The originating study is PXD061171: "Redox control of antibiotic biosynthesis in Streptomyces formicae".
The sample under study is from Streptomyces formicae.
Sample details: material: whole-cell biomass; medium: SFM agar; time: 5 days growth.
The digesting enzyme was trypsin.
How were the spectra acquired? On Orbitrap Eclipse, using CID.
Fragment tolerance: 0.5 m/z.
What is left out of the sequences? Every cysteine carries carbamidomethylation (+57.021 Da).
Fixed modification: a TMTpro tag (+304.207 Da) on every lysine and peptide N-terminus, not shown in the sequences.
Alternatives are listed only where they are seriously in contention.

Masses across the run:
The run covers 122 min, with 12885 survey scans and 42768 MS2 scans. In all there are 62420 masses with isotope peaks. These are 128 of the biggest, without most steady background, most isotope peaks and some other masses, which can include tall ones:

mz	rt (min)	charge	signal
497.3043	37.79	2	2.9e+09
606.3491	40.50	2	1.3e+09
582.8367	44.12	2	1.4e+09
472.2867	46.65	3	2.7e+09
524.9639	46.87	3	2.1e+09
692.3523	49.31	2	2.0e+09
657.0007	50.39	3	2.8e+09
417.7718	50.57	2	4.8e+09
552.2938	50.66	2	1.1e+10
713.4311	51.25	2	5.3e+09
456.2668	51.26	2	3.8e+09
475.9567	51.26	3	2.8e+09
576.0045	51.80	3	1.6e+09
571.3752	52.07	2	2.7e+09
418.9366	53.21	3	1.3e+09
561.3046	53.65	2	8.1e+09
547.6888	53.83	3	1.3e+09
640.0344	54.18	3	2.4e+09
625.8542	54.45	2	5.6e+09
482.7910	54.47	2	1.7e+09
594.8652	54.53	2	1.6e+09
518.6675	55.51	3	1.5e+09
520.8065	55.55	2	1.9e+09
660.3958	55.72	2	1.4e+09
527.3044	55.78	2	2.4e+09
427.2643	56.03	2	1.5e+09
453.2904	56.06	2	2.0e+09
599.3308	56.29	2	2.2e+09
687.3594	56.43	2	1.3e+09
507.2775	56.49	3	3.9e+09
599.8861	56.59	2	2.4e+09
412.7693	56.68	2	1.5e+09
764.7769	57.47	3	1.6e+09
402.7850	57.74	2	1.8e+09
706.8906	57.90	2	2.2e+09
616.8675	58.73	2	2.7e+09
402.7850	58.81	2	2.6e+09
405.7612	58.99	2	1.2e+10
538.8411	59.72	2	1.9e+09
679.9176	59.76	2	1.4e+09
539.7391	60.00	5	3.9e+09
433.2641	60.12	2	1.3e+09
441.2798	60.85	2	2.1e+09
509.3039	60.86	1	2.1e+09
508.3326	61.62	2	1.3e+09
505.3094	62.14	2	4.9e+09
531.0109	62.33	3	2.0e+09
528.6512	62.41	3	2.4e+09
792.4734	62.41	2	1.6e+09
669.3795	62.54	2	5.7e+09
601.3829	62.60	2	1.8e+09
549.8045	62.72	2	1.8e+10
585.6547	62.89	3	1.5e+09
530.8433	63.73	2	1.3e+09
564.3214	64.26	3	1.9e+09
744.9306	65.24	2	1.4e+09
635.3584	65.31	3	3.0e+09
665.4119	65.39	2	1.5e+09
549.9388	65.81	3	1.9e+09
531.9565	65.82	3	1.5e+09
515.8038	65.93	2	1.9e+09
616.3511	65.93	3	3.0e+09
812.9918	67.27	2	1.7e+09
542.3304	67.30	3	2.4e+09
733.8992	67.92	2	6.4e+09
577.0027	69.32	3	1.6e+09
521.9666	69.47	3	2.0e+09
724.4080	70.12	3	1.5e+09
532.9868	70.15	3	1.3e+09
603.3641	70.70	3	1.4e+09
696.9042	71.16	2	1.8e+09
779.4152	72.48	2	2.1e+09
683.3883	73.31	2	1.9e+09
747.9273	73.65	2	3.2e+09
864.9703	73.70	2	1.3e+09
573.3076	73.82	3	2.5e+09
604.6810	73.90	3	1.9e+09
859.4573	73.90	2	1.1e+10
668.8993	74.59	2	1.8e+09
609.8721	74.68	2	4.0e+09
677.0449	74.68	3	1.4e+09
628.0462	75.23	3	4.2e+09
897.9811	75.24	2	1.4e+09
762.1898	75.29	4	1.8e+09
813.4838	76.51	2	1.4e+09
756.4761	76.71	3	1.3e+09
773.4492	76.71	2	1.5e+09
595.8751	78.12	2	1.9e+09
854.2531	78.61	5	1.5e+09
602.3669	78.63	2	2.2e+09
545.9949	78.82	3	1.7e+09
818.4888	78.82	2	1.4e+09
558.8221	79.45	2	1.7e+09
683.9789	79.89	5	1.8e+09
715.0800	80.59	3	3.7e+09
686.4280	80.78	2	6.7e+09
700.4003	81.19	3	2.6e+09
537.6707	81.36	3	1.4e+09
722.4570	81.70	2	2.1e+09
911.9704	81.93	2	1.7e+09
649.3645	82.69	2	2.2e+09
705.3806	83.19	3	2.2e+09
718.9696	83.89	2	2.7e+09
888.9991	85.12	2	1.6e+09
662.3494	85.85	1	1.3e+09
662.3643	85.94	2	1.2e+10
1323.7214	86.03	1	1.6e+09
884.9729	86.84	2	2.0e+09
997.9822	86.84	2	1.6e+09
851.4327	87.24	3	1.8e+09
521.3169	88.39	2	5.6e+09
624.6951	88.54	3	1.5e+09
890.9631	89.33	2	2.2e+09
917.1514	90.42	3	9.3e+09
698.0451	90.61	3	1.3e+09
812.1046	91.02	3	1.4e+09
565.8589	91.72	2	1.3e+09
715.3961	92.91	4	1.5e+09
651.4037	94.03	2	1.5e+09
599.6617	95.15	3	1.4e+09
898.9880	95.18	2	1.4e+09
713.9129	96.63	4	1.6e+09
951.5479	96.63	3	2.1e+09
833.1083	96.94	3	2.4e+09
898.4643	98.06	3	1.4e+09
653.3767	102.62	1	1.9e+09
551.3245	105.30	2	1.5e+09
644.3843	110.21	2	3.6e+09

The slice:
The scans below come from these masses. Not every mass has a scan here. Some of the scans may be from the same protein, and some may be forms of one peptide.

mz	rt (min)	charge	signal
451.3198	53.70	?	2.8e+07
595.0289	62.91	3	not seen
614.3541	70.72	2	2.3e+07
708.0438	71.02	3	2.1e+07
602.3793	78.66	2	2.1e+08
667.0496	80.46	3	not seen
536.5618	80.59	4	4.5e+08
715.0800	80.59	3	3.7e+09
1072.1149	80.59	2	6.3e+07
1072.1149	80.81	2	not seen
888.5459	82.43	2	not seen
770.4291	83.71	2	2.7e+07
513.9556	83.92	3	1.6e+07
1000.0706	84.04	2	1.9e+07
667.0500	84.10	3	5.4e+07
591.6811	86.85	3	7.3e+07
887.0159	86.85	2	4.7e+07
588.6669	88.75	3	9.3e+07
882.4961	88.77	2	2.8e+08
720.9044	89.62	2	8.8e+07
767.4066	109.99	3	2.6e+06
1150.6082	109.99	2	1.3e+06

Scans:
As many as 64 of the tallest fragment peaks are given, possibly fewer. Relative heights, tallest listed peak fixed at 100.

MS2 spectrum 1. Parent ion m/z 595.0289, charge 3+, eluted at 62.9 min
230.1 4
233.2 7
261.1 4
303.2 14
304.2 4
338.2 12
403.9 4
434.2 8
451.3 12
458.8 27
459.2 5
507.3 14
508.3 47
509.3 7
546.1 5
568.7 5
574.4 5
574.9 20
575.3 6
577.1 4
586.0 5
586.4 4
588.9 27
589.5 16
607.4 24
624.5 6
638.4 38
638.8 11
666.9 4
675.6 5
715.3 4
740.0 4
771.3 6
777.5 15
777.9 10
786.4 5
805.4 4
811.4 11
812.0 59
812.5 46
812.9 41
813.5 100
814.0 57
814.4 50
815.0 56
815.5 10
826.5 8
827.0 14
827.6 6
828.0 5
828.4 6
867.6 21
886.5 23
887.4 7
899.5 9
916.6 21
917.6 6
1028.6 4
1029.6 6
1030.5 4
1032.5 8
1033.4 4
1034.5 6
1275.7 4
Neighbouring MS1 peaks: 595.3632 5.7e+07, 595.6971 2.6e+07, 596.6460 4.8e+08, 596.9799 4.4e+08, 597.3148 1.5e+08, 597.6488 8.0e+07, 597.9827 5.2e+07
Leading candidate: VRDLQPYVGK, probability 99%
Fragment annotation: 338.2 = b3^2, 434.2 = y5^2, 451.3 = y1, 458.8 = b5^2, 507.3 = b6^2, 508.3 = y2, 509.3 = y2 M+1, 588.9 = b7^2, 607.4 = y3, 638.4 = b8^2, 666.9 = b9^2, 867.6 = y5, 916.6 = b5, 917.6 = b5 M+1, 1275.7 = b8

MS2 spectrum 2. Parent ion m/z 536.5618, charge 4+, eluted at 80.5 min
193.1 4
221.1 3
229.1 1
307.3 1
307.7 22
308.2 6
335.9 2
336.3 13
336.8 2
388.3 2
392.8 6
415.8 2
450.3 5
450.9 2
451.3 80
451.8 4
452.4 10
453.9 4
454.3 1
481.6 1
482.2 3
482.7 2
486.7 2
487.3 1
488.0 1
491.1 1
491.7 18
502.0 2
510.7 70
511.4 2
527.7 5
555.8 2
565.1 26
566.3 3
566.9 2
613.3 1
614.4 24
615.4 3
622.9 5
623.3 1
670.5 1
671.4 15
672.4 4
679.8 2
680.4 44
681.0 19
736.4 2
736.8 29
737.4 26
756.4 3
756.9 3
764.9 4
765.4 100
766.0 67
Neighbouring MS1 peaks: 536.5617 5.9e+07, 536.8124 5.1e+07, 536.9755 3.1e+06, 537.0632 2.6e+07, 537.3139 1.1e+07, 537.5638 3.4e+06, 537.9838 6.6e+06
Leading candidate: VDRDEVLLDIGYK, probability 99%
Fragment annotation: 307.7 = y2^2, 336.3 = y3^2, 392.8 = y4^2, 450.3 = y5^2, 451.3 = y1, 614.4 = y2, 615.4 = y2 M+1, 622.9 = b8^2, 671.4 = y3, 672.4 = y3 M+1, 680.4 = b9^2, 736.8 = b10^2, 765.4 = b11^2

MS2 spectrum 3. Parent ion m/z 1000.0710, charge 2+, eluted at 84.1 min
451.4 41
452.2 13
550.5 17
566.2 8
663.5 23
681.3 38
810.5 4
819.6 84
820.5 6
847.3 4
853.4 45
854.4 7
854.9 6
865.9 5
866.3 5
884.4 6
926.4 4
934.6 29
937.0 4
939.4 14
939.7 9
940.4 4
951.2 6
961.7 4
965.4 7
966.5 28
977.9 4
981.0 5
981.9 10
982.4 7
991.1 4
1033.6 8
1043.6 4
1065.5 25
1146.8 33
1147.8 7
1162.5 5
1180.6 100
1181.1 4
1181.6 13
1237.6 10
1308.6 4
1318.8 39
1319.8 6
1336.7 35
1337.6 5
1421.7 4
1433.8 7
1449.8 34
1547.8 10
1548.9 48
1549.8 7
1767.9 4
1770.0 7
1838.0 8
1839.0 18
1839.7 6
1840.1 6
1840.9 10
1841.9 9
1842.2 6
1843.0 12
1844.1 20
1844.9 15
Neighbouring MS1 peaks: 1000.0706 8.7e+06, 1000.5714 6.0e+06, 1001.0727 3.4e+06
Leading candidate: FNDGDIVDGVIVK, probability 99%
Fragment annotation: 451.4 = y1, 550.5 = y2, 566.2 = b2, 663.5 = y3, 681.3 = b3, 819.6 = y5, 820.5 = y5 M+1, 853.4 = b5, 854.4 = b5 M+1, 934.6 = y6, 966.5 = b6, 991.1 = precursor-H2O^2, 1033.6 = y7, 1065.5 = b7, 1146.8 = y8, 1147.8 = y8 M+1, 1162.5 = b8-H2O, 1180.6 = b8, 1237.6 = b9, 1308.6 = a10, 1318.8 = y10, 1319.8 = y10 M+1, 1336.7 = b10, 1337.6 = b10 M+1, 1421.7 = a11, 1433.8 = y11, 1449.8 = b11, 1547.8 = y12, 1548.9 = b12, 1549.8 = b12 M+1

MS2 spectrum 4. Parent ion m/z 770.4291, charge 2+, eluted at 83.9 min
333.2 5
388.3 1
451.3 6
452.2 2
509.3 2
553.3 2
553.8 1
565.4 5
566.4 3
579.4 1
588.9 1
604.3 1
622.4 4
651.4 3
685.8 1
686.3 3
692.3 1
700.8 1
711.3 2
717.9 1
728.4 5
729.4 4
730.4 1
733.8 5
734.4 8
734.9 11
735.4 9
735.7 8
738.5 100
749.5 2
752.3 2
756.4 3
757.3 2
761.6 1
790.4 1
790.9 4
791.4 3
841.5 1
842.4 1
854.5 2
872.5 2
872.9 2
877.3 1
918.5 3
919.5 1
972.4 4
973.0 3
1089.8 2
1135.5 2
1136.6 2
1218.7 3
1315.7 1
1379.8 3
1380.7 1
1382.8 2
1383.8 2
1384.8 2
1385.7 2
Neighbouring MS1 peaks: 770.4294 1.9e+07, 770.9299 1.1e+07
Leading candidate: GFLPASLVEM[Oxidation]R, probability 90%
Fragment annotation: 451.3 = y3, 452.2 = y3 M+1, 622.4 = b3, 918.5 = y8, 919.5 = y8 M+1, 1218.7 = b9

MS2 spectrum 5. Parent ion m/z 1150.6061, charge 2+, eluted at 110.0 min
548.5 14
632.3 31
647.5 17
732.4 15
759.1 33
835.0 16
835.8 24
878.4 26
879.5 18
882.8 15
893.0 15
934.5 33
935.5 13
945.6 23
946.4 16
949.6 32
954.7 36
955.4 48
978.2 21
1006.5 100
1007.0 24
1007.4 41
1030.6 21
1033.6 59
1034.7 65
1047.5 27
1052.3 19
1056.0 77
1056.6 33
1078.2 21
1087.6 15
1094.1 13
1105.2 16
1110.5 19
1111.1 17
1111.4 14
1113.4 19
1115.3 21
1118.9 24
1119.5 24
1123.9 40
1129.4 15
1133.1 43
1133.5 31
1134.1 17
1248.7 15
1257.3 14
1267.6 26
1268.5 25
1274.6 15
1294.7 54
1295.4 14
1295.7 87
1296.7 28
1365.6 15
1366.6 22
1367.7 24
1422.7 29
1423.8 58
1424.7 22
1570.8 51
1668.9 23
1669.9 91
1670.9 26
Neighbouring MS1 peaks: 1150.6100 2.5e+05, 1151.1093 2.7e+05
Leading candidate: SGVVSSIVNFGAFVDLGGVDG, probability 90%
Fragment annotation: 632.3 = y7, 647.5 = b4, 878.4 = y9, 879.5 = y9 M+1, 934.5 = b7, 935.5 = b7 M+1, 949.6 = y10, 1006.5 = y11, 1033.6 = b8, 1267.6 = y13, 1268.5 = y13 M+1, 1294.7 = b10, 1366.6 = y14, 1422.7 = b12, 1668.9 = b14

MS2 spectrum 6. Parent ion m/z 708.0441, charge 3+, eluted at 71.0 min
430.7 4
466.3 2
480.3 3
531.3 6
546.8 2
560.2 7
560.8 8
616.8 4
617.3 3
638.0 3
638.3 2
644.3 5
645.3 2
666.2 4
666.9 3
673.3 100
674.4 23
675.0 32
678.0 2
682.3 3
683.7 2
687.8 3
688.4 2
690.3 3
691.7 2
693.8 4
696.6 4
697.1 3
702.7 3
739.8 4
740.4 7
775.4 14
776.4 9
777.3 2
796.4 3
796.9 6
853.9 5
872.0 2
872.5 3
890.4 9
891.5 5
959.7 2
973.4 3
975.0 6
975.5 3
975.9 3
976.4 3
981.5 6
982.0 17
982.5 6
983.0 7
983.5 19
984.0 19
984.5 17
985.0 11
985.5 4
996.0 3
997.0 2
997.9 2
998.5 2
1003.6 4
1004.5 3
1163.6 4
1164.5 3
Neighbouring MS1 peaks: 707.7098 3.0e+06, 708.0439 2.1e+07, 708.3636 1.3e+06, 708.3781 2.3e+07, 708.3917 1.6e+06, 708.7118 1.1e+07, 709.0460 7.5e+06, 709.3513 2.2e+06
Leading candidate: RIATNVCLDMLNAGNR, probability 99%
Fragment annotation: 531.3 = y5, 560.8 = b7^2, 644.3 = y6, 645.3 = y6 M+1, 775.4 = y7, 776.4 = y7 M+1, 890.4 = y8, 891.5 = y8 M+1, 959.7 = b6, 1003.6 = y9, 1004.5 = y9 M+1, 1163.6 = y10, 1164.5 = y10 M+1

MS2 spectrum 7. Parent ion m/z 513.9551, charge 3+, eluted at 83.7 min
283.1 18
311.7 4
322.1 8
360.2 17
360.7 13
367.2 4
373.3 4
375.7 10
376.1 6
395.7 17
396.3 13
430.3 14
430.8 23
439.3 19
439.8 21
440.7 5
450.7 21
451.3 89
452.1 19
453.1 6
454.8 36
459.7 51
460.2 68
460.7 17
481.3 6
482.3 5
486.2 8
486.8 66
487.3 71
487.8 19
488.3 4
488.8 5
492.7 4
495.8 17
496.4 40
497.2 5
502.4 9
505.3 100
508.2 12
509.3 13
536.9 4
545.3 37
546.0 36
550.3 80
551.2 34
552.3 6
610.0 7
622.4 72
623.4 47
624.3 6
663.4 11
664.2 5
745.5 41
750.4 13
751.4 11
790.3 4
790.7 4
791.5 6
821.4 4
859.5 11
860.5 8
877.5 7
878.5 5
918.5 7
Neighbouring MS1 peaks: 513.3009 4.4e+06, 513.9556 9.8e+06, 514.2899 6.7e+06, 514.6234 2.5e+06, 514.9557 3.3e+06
The same neutral mass as scan 4, at another charge and at about the same time. The peaks in common include scan 4's b3, y3 and y8.
Leading candidate: GFLPASLVEM[Oxidation]R, probability 99%
Fragment annotation: 322.1 = y2, 375.7 = y6^2, 395.7 = b5^2, 430.3 = b6-H2O^2, 439.3 = b6^2, 451.3 = y3, 452.1 = y3 M+1, 460.2 = y8^2, 481.3 = a2, 486.8 = b7-H2O^2, 495.8 = b7^2, 508.2 = precursor-H2O^3, 509.3 = b2, 545.3 = b8^2, 550.3 = y4, 551.2 = y4 M+1, 610.0 = b9^2, 622.4 = b3, 663.4 = y5, 664.2 = y5 M+1, 750.4 = y6, 790.7 = b5, 821.4 = y7, 859.5 = b6-H2O, 877.5 = b6, 878.5 = b6 M+1, 918.5 = y8

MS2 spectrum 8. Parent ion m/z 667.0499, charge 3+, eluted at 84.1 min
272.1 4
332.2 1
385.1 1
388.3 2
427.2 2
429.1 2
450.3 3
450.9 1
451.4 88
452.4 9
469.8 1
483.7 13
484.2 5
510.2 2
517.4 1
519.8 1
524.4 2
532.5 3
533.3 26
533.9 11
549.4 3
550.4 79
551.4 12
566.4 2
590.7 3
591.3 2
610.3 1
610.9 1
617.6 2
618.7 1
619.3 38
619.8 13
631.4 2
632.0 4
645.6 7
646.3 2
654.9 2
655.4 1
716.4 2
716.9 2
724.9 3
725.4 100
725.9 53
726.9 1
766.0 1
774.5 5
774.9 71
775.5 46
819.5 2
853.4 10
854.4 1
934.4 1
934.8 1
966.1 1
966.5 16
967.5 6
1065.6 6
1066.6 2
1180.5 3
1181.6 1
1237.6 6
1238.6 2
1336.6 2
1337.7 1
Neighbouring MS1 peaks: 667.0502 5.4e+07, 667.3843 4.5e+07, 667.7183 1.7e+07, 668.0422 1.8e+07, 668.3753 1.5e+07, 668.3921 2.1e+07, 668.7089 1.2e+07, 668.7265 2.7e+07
The same neutral mass as scan 3, at another charge and at about the same time. Recurring here: that scan's b5, b6, b7, b8, b9, b10, y1 and y2.
Leading candidate: FNDGDIVDGVIVK, probability 99%
Fragment annotation: 451.4 = y1, 483.7 = b6^2, 524.4 = b7-H2O^2, 532.5 = y2-H2O, 533.3 = b7^2, 549.4 = b2-NH3, 550.4 = y2, 551.4 = y2 M+1, 590.7 = b8^2, 619.3 = b9^2, 645.6 = y3-H2O, 725.4 = b11^2, 774.5 = y12^2, 853.4 = b5, 854.4 = b5 M+1, 966.5 = b6, 967.5 = b6 M+1, 1065.6 = b7, 1066.6 = b7 M+1, 1180.5 = b8, 1181.6 = b8 M+1, 1237.6 = b9, 1238.6 = b9 M+1, 1336.6 = b10, 1337.7 = b10 M+1

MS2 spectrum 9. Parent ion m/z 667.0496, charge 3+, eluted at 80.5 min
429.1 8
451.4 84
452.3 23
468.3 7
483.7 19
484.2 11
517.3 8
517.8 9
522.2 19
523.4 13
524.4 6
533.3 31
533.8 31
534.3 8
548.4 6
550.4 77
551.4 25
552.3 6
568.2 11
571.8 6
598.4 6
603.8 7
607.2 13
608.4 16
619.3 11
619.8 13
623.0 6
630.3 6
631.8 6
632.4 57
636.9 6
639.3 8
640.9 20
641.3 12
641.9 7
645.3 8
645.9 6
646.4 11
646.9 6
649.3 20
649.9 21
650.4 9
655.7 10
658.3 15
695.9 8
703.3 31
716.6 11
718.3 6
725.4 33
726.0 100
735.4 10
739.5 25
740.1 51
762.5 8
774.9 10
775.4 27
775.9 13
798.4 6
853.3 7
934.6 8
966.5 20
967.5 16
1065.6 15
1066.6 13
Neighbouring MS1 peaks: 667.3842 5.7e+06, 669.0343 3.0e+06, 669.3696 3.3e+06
The same neutral mass as scan 3, in a different charge state, but 4 min earlier. The peaks in common include that scan's b5, b6, b7, y1, y2 and y6.
Leading candidate: FNDGDIVDGVIVK, probability 99%
Fragment annotation: 451.4 = y1, 484.2 = b6^2, 517.3 = y7^2, 533.3 = b7^2, 548.4 = b2-H2O, 550.4 = y2, 551.4 = y2 M+1, 619.3 = b9^2, 716.6 = b11-H2O^2, 725.4 = b11^2, 762.5 = y4, 775.4 = b12^2, 853.3 = b5, 934.6 = y6, 966.5 = b6, 1065.6 = b7

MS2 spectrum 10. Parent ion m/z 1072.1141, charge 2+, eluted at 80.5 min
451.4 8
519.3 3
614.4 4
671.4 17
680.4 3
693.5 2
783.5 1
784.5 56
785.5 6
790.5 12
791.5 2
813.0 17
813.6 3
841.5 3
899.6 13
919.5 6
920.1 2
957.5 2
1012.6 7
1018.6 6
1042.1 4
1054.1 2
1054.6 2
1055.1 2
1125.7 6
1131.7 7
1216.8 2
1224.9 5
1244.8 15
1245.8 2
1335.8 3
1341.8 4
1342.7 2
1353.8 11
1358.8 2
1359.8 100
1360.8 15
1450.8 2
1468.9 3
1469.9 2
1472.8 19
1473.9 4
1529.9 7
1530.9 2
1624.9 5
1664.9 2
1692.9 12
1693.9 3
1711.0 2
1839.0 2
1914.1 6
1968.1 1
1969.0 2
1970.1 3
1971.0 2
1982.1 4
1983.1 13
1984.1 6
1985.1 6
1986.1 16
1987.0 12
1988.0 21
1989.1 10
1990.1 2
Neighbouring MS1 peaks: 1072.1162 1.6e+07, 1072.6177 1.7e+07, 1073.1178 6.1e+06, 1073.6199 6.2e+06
The same neutral mass as scan 2, in a different charge state and at about the same time. Shared peaks include that scan's b9^2, y1, y2 and y3.
Leading candidate: VDRDEVLLDIGYK, probability 99%
Fragment annotation: 451.4 = y1, 519.3 = b2, 614.4 = y2, 671.4 = y3, 680.4 = b9^2, 784.5 = y4, 785.5 = y4 M+1, 790.5 = b4, 791.5 = b4 M+1, 813.0 = y11^2, 899.6 = y5, 919.5 = b5, 1012.6 = y6, 1018.6 = b6, 1125.7 = y7, 1131.7 = b7, 1216.8 = a8, 1224.9 = y8, 1244.8 = b8, 1245.8 = b8 M+1, 1335.8 = y9-H2O, 1341.8 = b9-H2O, 1353.8 = y9, 1359.8 = b9, 1360.8 = b9 M+1, 1450.8 = y10-H2O, 1468.9 = y10, 1469.9 = y10 M+1, 1472.8 = b10, 1473.9 = b10 M+1, 1529.9 = b11, 1530.9 = b11 M+1, 1624.9 = y11, 1664.9 = a12, 1692.9 = b12, 1693.9 = b12 M+1

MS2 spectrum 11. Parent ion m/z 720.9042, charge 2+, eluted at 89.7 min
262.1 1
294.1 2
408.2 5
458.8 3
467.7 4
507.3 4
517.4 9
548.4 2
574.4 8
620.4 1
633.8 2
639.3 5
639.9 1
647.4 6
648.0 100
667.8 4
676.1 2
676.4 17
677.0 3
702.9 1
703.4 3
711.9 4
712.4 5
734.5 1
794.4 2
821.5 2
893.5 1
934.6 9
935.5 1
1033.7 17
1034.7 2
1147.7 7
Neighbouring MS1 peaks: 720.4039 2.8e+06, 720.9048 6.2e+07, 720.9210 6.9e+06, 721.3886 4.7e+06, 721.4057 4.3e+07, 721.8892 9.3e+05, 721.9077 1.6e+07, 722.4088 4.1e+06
Compared with scan 5, the neutral mass is about 859.40 Da lighter. Shared peaks include that scan's b4, b7 and b8. Shifted by that mass: that scan's y13 to 408.2 (y4 here), y14 to 507.3 (y5 here).
Leading candidate: SGVVSSIVNFGA, probability 99%
Fragment annotation: 294.1 = y3, 408.2 = y4, 507.3 = y5, 548.4 = b3, 647.4 = b4, 711.9 = precursor-H2O^2, 734.5 = b5, 794.4 = y8, 821.5 = b6, 934.6 = b7, 935.5 = b7 M+1, 1033.7 = b8, 1034.7 = b8 M+1, 1147.7 = b9

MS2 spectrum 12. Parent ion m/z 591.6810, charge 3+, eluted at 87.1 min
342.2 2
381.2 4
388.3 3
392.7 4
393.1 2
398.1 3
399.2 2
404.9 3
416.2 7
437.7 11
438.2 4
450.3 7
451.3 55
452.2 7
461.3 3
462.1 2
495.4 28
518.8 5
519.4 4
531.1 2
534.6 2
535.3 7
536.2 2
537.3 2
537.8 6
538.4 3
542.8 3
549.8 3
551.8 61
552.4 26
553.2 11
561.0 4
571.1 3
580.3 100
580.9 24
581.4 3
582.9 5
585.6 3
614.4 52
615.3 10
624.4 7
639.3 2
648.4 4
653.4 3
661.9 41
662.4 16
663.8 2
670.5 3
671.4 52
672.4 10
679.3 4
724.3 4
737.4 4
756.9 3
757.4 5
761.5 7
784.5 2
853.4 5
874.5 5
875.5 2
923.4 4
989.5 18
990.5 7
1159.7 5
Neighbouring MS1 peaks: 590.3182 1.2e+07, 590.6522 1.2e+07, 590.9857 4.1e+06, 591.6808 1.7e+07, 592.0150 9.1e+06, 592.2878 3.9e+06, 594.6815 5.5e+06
Against scan 10, this peptide measures about 370.19 Da lighter. Shared peaks include scan 10's y1, y2, y3 and y4. Shifted by that mass, divided by the ion's charge: that scan's b6 to 648.4 (b3 here), b7 to 761.5 (b4 here), b8 to 874.5 (b5 here), b9 to 989.5 (b6 here), b9^2 to 495.4 (b6^2 here).
Leading candidate: DEVLLDIGYK, probability 99%
Fragment annotation: 437.7 = b5^2, 450.3 = y5^2, 451.3 = y1, 452.2 = y1 M+1, 495.4 = b6^2, 551.8 = b7^2, 580.3 = b8^2, 614.4 = y2, 615.3 = y2 M+1, 648.4 = b3, 661.9 = b9^2, 671.4 = y3, 672.4 = y3 M+1, 761.5 = b4, 784.5 = y4, 874.5 = b5, 875.5 = b5 M+1, 989.5 = b6, 990.5 = b6 M+1, 1159.7 = b8

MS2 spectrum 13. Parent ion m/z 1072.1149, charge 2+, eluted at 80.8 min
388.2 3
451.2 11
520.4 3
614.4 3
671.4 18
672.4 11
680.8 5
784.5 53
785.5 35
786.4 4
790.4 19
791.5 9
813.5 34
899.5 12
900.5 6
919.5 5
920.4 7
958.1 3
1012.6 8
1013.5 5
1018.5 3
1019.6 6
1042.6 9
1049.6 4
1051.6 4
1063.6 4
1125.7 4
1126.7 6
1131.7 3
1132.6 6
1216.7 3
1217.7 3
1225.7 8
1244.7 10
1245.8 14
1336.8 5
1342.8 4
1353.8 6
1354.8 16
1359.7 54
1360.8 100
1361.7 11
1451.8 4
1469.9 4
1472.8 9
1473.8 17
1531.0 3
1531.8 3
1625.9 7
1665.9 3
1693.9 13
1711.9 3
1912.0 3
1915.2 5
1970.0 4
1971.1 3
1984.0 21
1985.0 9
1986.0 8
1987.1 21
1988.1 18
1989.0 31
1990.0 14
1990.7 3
The same precursor as scan 10 and at about the same time. Shared peaks include that scan's y1, y2, y3, y4, y5, y6, y7 and y9.
Leading candidate: VDRDEVLLDIGYK, probability 99%
Fragment annotation: 451.2 = y1, 614.4 = y2, 671.4 = y3, 784.5 = y4, 785.5 = y4 M+1, 790.4 = b4, 791.5 = b4 M+1, 899.5 = y5, 900.5 = y5 M+1, 919.5 = b5, 1012.6 = y6, 1013.5 = y6 M+1, 1018.5 = b6, 1125.7 = y7, 1131.7 = b7, 1216.7 = a8, 1244.7 = b8, 1336.8 = y9-NH3, 1342.8 = b9-NH3, 1353.8 = y9, 1359.7 = b9, 1451.8 = y10-NH3, 1472.8 = b10

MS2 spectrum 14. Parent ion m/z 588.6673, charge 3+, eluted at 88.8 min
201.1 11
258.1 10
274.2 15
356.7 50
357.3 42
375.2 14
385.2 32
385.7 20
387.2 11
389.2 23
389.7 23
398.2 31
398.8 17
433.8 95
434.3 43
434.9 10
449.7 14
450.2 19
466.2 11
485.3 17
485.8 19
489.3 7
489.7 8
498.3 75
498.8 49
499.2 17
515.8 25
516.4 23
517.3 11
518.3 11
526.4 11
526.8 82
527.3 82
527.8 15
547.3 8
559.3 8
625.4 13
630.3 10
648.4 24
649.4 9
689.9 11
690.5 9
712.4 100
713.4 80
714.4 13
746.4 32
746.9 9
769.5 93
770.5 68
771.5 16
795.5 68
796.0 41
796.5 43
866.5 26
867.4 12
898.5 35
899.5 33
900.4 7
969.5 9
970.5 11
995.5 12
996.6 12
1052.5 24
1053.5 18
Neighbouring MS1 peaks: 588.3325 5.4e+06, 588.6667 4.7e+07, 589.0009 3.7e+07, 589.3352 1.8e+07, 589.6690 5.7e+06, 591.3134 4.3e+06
Leading candidate: LETFAEGPVELVR, probability 99%
Fragment annotation: 274.2 = y2, 356.7 = y6^2, 385.2 = y7^2, 387.2 = y3, 449.7 = y8^2, 485.3 = y9^2, 489.3 = b6-H2O^2, 498.3 = b6^2, 516.4 = y4, 526.8 = b7^2, 547.3 = b2, 630.3 = b3-H2O, 648.4 = b3, 649.4 = b3 M+1, 712.4 = y6, 746.4 = b11^2, 769.5 = y7, 795.5 = b4 or b12^2, 866.5 = b5, 867.4 = b5 M+1, 898.5 = y8, 969.5 = y9, 995.5 = b6, 1052.5 = b7, 1053.5 = b7 M+1

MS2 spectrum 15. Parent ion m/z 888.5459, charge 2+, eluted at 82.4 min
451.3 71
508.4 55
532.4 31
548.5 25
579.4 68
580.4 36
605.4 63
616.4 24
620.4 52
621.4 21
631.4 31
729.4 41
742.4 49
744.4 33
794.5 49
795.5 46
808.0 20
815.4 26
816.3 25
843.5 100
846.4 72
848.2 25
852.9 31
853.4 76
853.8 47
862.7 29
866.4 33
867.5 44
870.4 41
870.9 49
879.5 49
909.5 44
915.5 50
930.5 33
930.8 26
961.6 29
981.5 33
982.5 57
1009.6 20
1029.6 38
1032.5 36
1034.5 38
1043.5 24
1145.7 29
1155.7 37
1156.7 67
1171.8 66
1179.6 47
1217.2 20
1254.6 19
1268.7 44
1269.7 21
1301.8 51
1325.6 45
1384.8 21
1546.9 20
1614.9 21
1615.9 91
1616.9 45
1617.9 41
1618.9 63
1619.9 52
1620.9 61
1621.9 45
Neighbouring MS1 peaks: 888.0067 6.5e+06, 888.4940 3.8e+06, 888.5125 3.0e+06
Leading candidate: AVGVLADLQGPK, probability 99%
Fragment annotation: 451.3 = y1, 532.4 = b3, 548.5 = y2, 605.4 = y3, 631.4 = b4, 744.4 = b5, 815.4 = b6, 846.4 = y5, 879.5 = precursor-H2O^2, 930.8 = b7, 961.6 = y6, 1032.5 = y7, 1043.5 = b8, 1145.7 = y8, 1171.8 = b9, 1301.8 = y10

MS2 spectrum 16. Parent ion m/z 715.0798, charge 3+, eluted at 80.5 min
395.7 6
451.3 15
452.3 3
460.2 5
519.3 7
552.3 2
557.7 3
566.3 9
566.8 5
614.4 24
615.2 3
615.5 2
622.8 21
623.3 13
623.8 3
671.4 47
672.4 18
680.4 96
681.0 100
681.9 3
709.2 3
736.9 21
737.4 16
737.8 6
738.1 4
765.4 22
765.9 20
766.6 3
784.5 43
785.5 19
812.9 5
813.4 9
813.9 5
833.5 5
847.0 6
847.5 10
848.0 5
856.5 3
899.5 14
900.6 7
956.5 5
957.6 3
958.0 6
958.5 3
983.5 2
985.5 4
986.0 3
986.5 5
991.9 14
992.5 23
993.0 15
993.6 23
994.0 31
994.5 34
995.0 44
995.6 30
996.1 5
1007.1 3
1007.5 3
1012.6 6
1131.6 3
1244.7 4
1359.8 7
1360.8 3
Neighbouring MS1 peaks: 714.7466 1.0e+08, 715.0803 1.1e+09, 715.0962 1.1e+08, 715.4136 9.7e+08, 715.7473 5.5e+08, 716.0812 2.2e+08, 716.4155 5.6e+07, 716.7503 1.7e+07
The same neutral mass as scan 2, at another charge and at about the same time. Shared peaks include scan 2's b8^2, b9^2, b10^2, b11^2, y1, y2 and y3.
Leading candidate: VDRDEVLLDIGYK, probability 99%
Fragment annotation: 395.7 = b4^2, 451.3 = y1, 452.3 = y1 M+1, 460.2 = b5^2, 519.3 = b2, 566.3 = b7^2, 614.4 = y2, 622.8 = b8^2, 671.4 = y3, 672.4 = y3 M+1, 680.4 = b9^2, 736.9 = b10^2, 765.4 = b11^2, 784.5 = y4, 785.5 = y4 M+1, 813.4 = y11^2, 847.0 = b12^2, 899.5 = y5, 900.6 = y5 M+1, 1012.6 = y6, 1131.6 = b7, 1244.7 = b8, 1359.8 = b9, 1360.8 = b9 M+1

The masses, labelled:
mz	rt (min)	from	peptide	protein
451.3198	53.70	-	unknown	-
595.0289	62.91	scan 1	VRDLQPYVGK	Small ribosomal subunit protein bS1 (A0A291Q595)
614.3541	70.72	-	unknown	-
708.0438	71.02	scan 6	RIATNVCLDMLNAGNR	RNA polymerase sigma-70 factor (A0A291QEY7)
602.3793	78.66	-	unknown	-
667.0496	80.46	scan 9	FNDGDIVDGVIVK	Small ribosomal subunit protein bS1 (A0A291Q595)
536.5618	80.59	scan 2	VDRDEVLLDIGYK	Small ribosomal subunit protein bS1 (A0A291Q595)
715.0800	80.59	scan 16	VDRDEVLLDIGYK	Small ribosomal subunit protein bS1 (A0A291Q595)
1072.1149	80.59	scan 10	VDRDEVLLDIGYK	Small ribosomal subunit protein bS1 (A0A291Q595)
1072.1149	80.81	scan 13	VDRDEVLLDIGYK	Small ribosomal subunit protein bS1 (A0A291Q595)
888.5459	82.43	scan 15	AVGVLADLQGPK	Pyruvate kinase (A0A291QGB3)
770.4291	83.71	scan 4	GFLPASLVEM[Oxidation]R	Small ribosomal subunit protein bS1 (A0A291Q595)
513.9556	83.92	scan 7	GFLPASLVEM[Oxidation]R	Small ribosomal subunit protein bS1 (A0A291Q595)
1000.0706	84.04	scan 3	FNDGDIVDGVIVK	Small ribosomal subunit protein bS1 (A0A291Q595)
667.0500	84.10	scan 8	FNDGDIVDGVIVK	Small ribosomal subunit protein bS1 (A0A291Q595)
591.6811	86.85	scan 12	DEVLLDIGYK	Small ribosomal subunit protein bS1 (A0A291Q595)
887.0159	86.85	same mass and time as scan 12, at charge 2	DEVLLDIGYK	Small ribosomal subunit protein bS1 (A0A291Q595)
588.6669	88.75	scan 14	LETFAEGPVELVR	Pyruvate kinase (A0A291QGB3)
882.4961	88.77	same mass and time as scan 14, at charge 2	LETFAEGPVELVR	Pyruvate kinase (A0A291QGB3)
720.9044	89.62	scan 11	SGVVSSIVNFGA	Small ribosomal subunit protein bS1 (A0A291Q595)
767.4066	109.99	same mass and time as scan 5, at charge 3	SGVVSSIVNFGAFVDLGGVDG	Small ribosomal subunit protein bS1 (A0A291Q595)
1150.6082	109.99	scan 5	SGVVSSIVNFGAFVDLGGVDG	Small ribosomal subunit protein bS1 (A0A291Q595)

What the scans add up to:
- Scans 1, 2, 3, 4, 5, 7, 8, 9, 10, 11, 12, 13 and 16: 7 peptides of Small ribosomal subunit protein bS1 (KY5_1952c, A0A291Q595). These scans cover residues 36-61, 149-159, 161-170 and 216-236 of its 503 residues.
- Scans 14 and 15: 2 peptides of Pyruvate kinase (KY5_5549c, A0A291QGB3). These scans cover residues 60-71 and 74-86 of its 476 residues.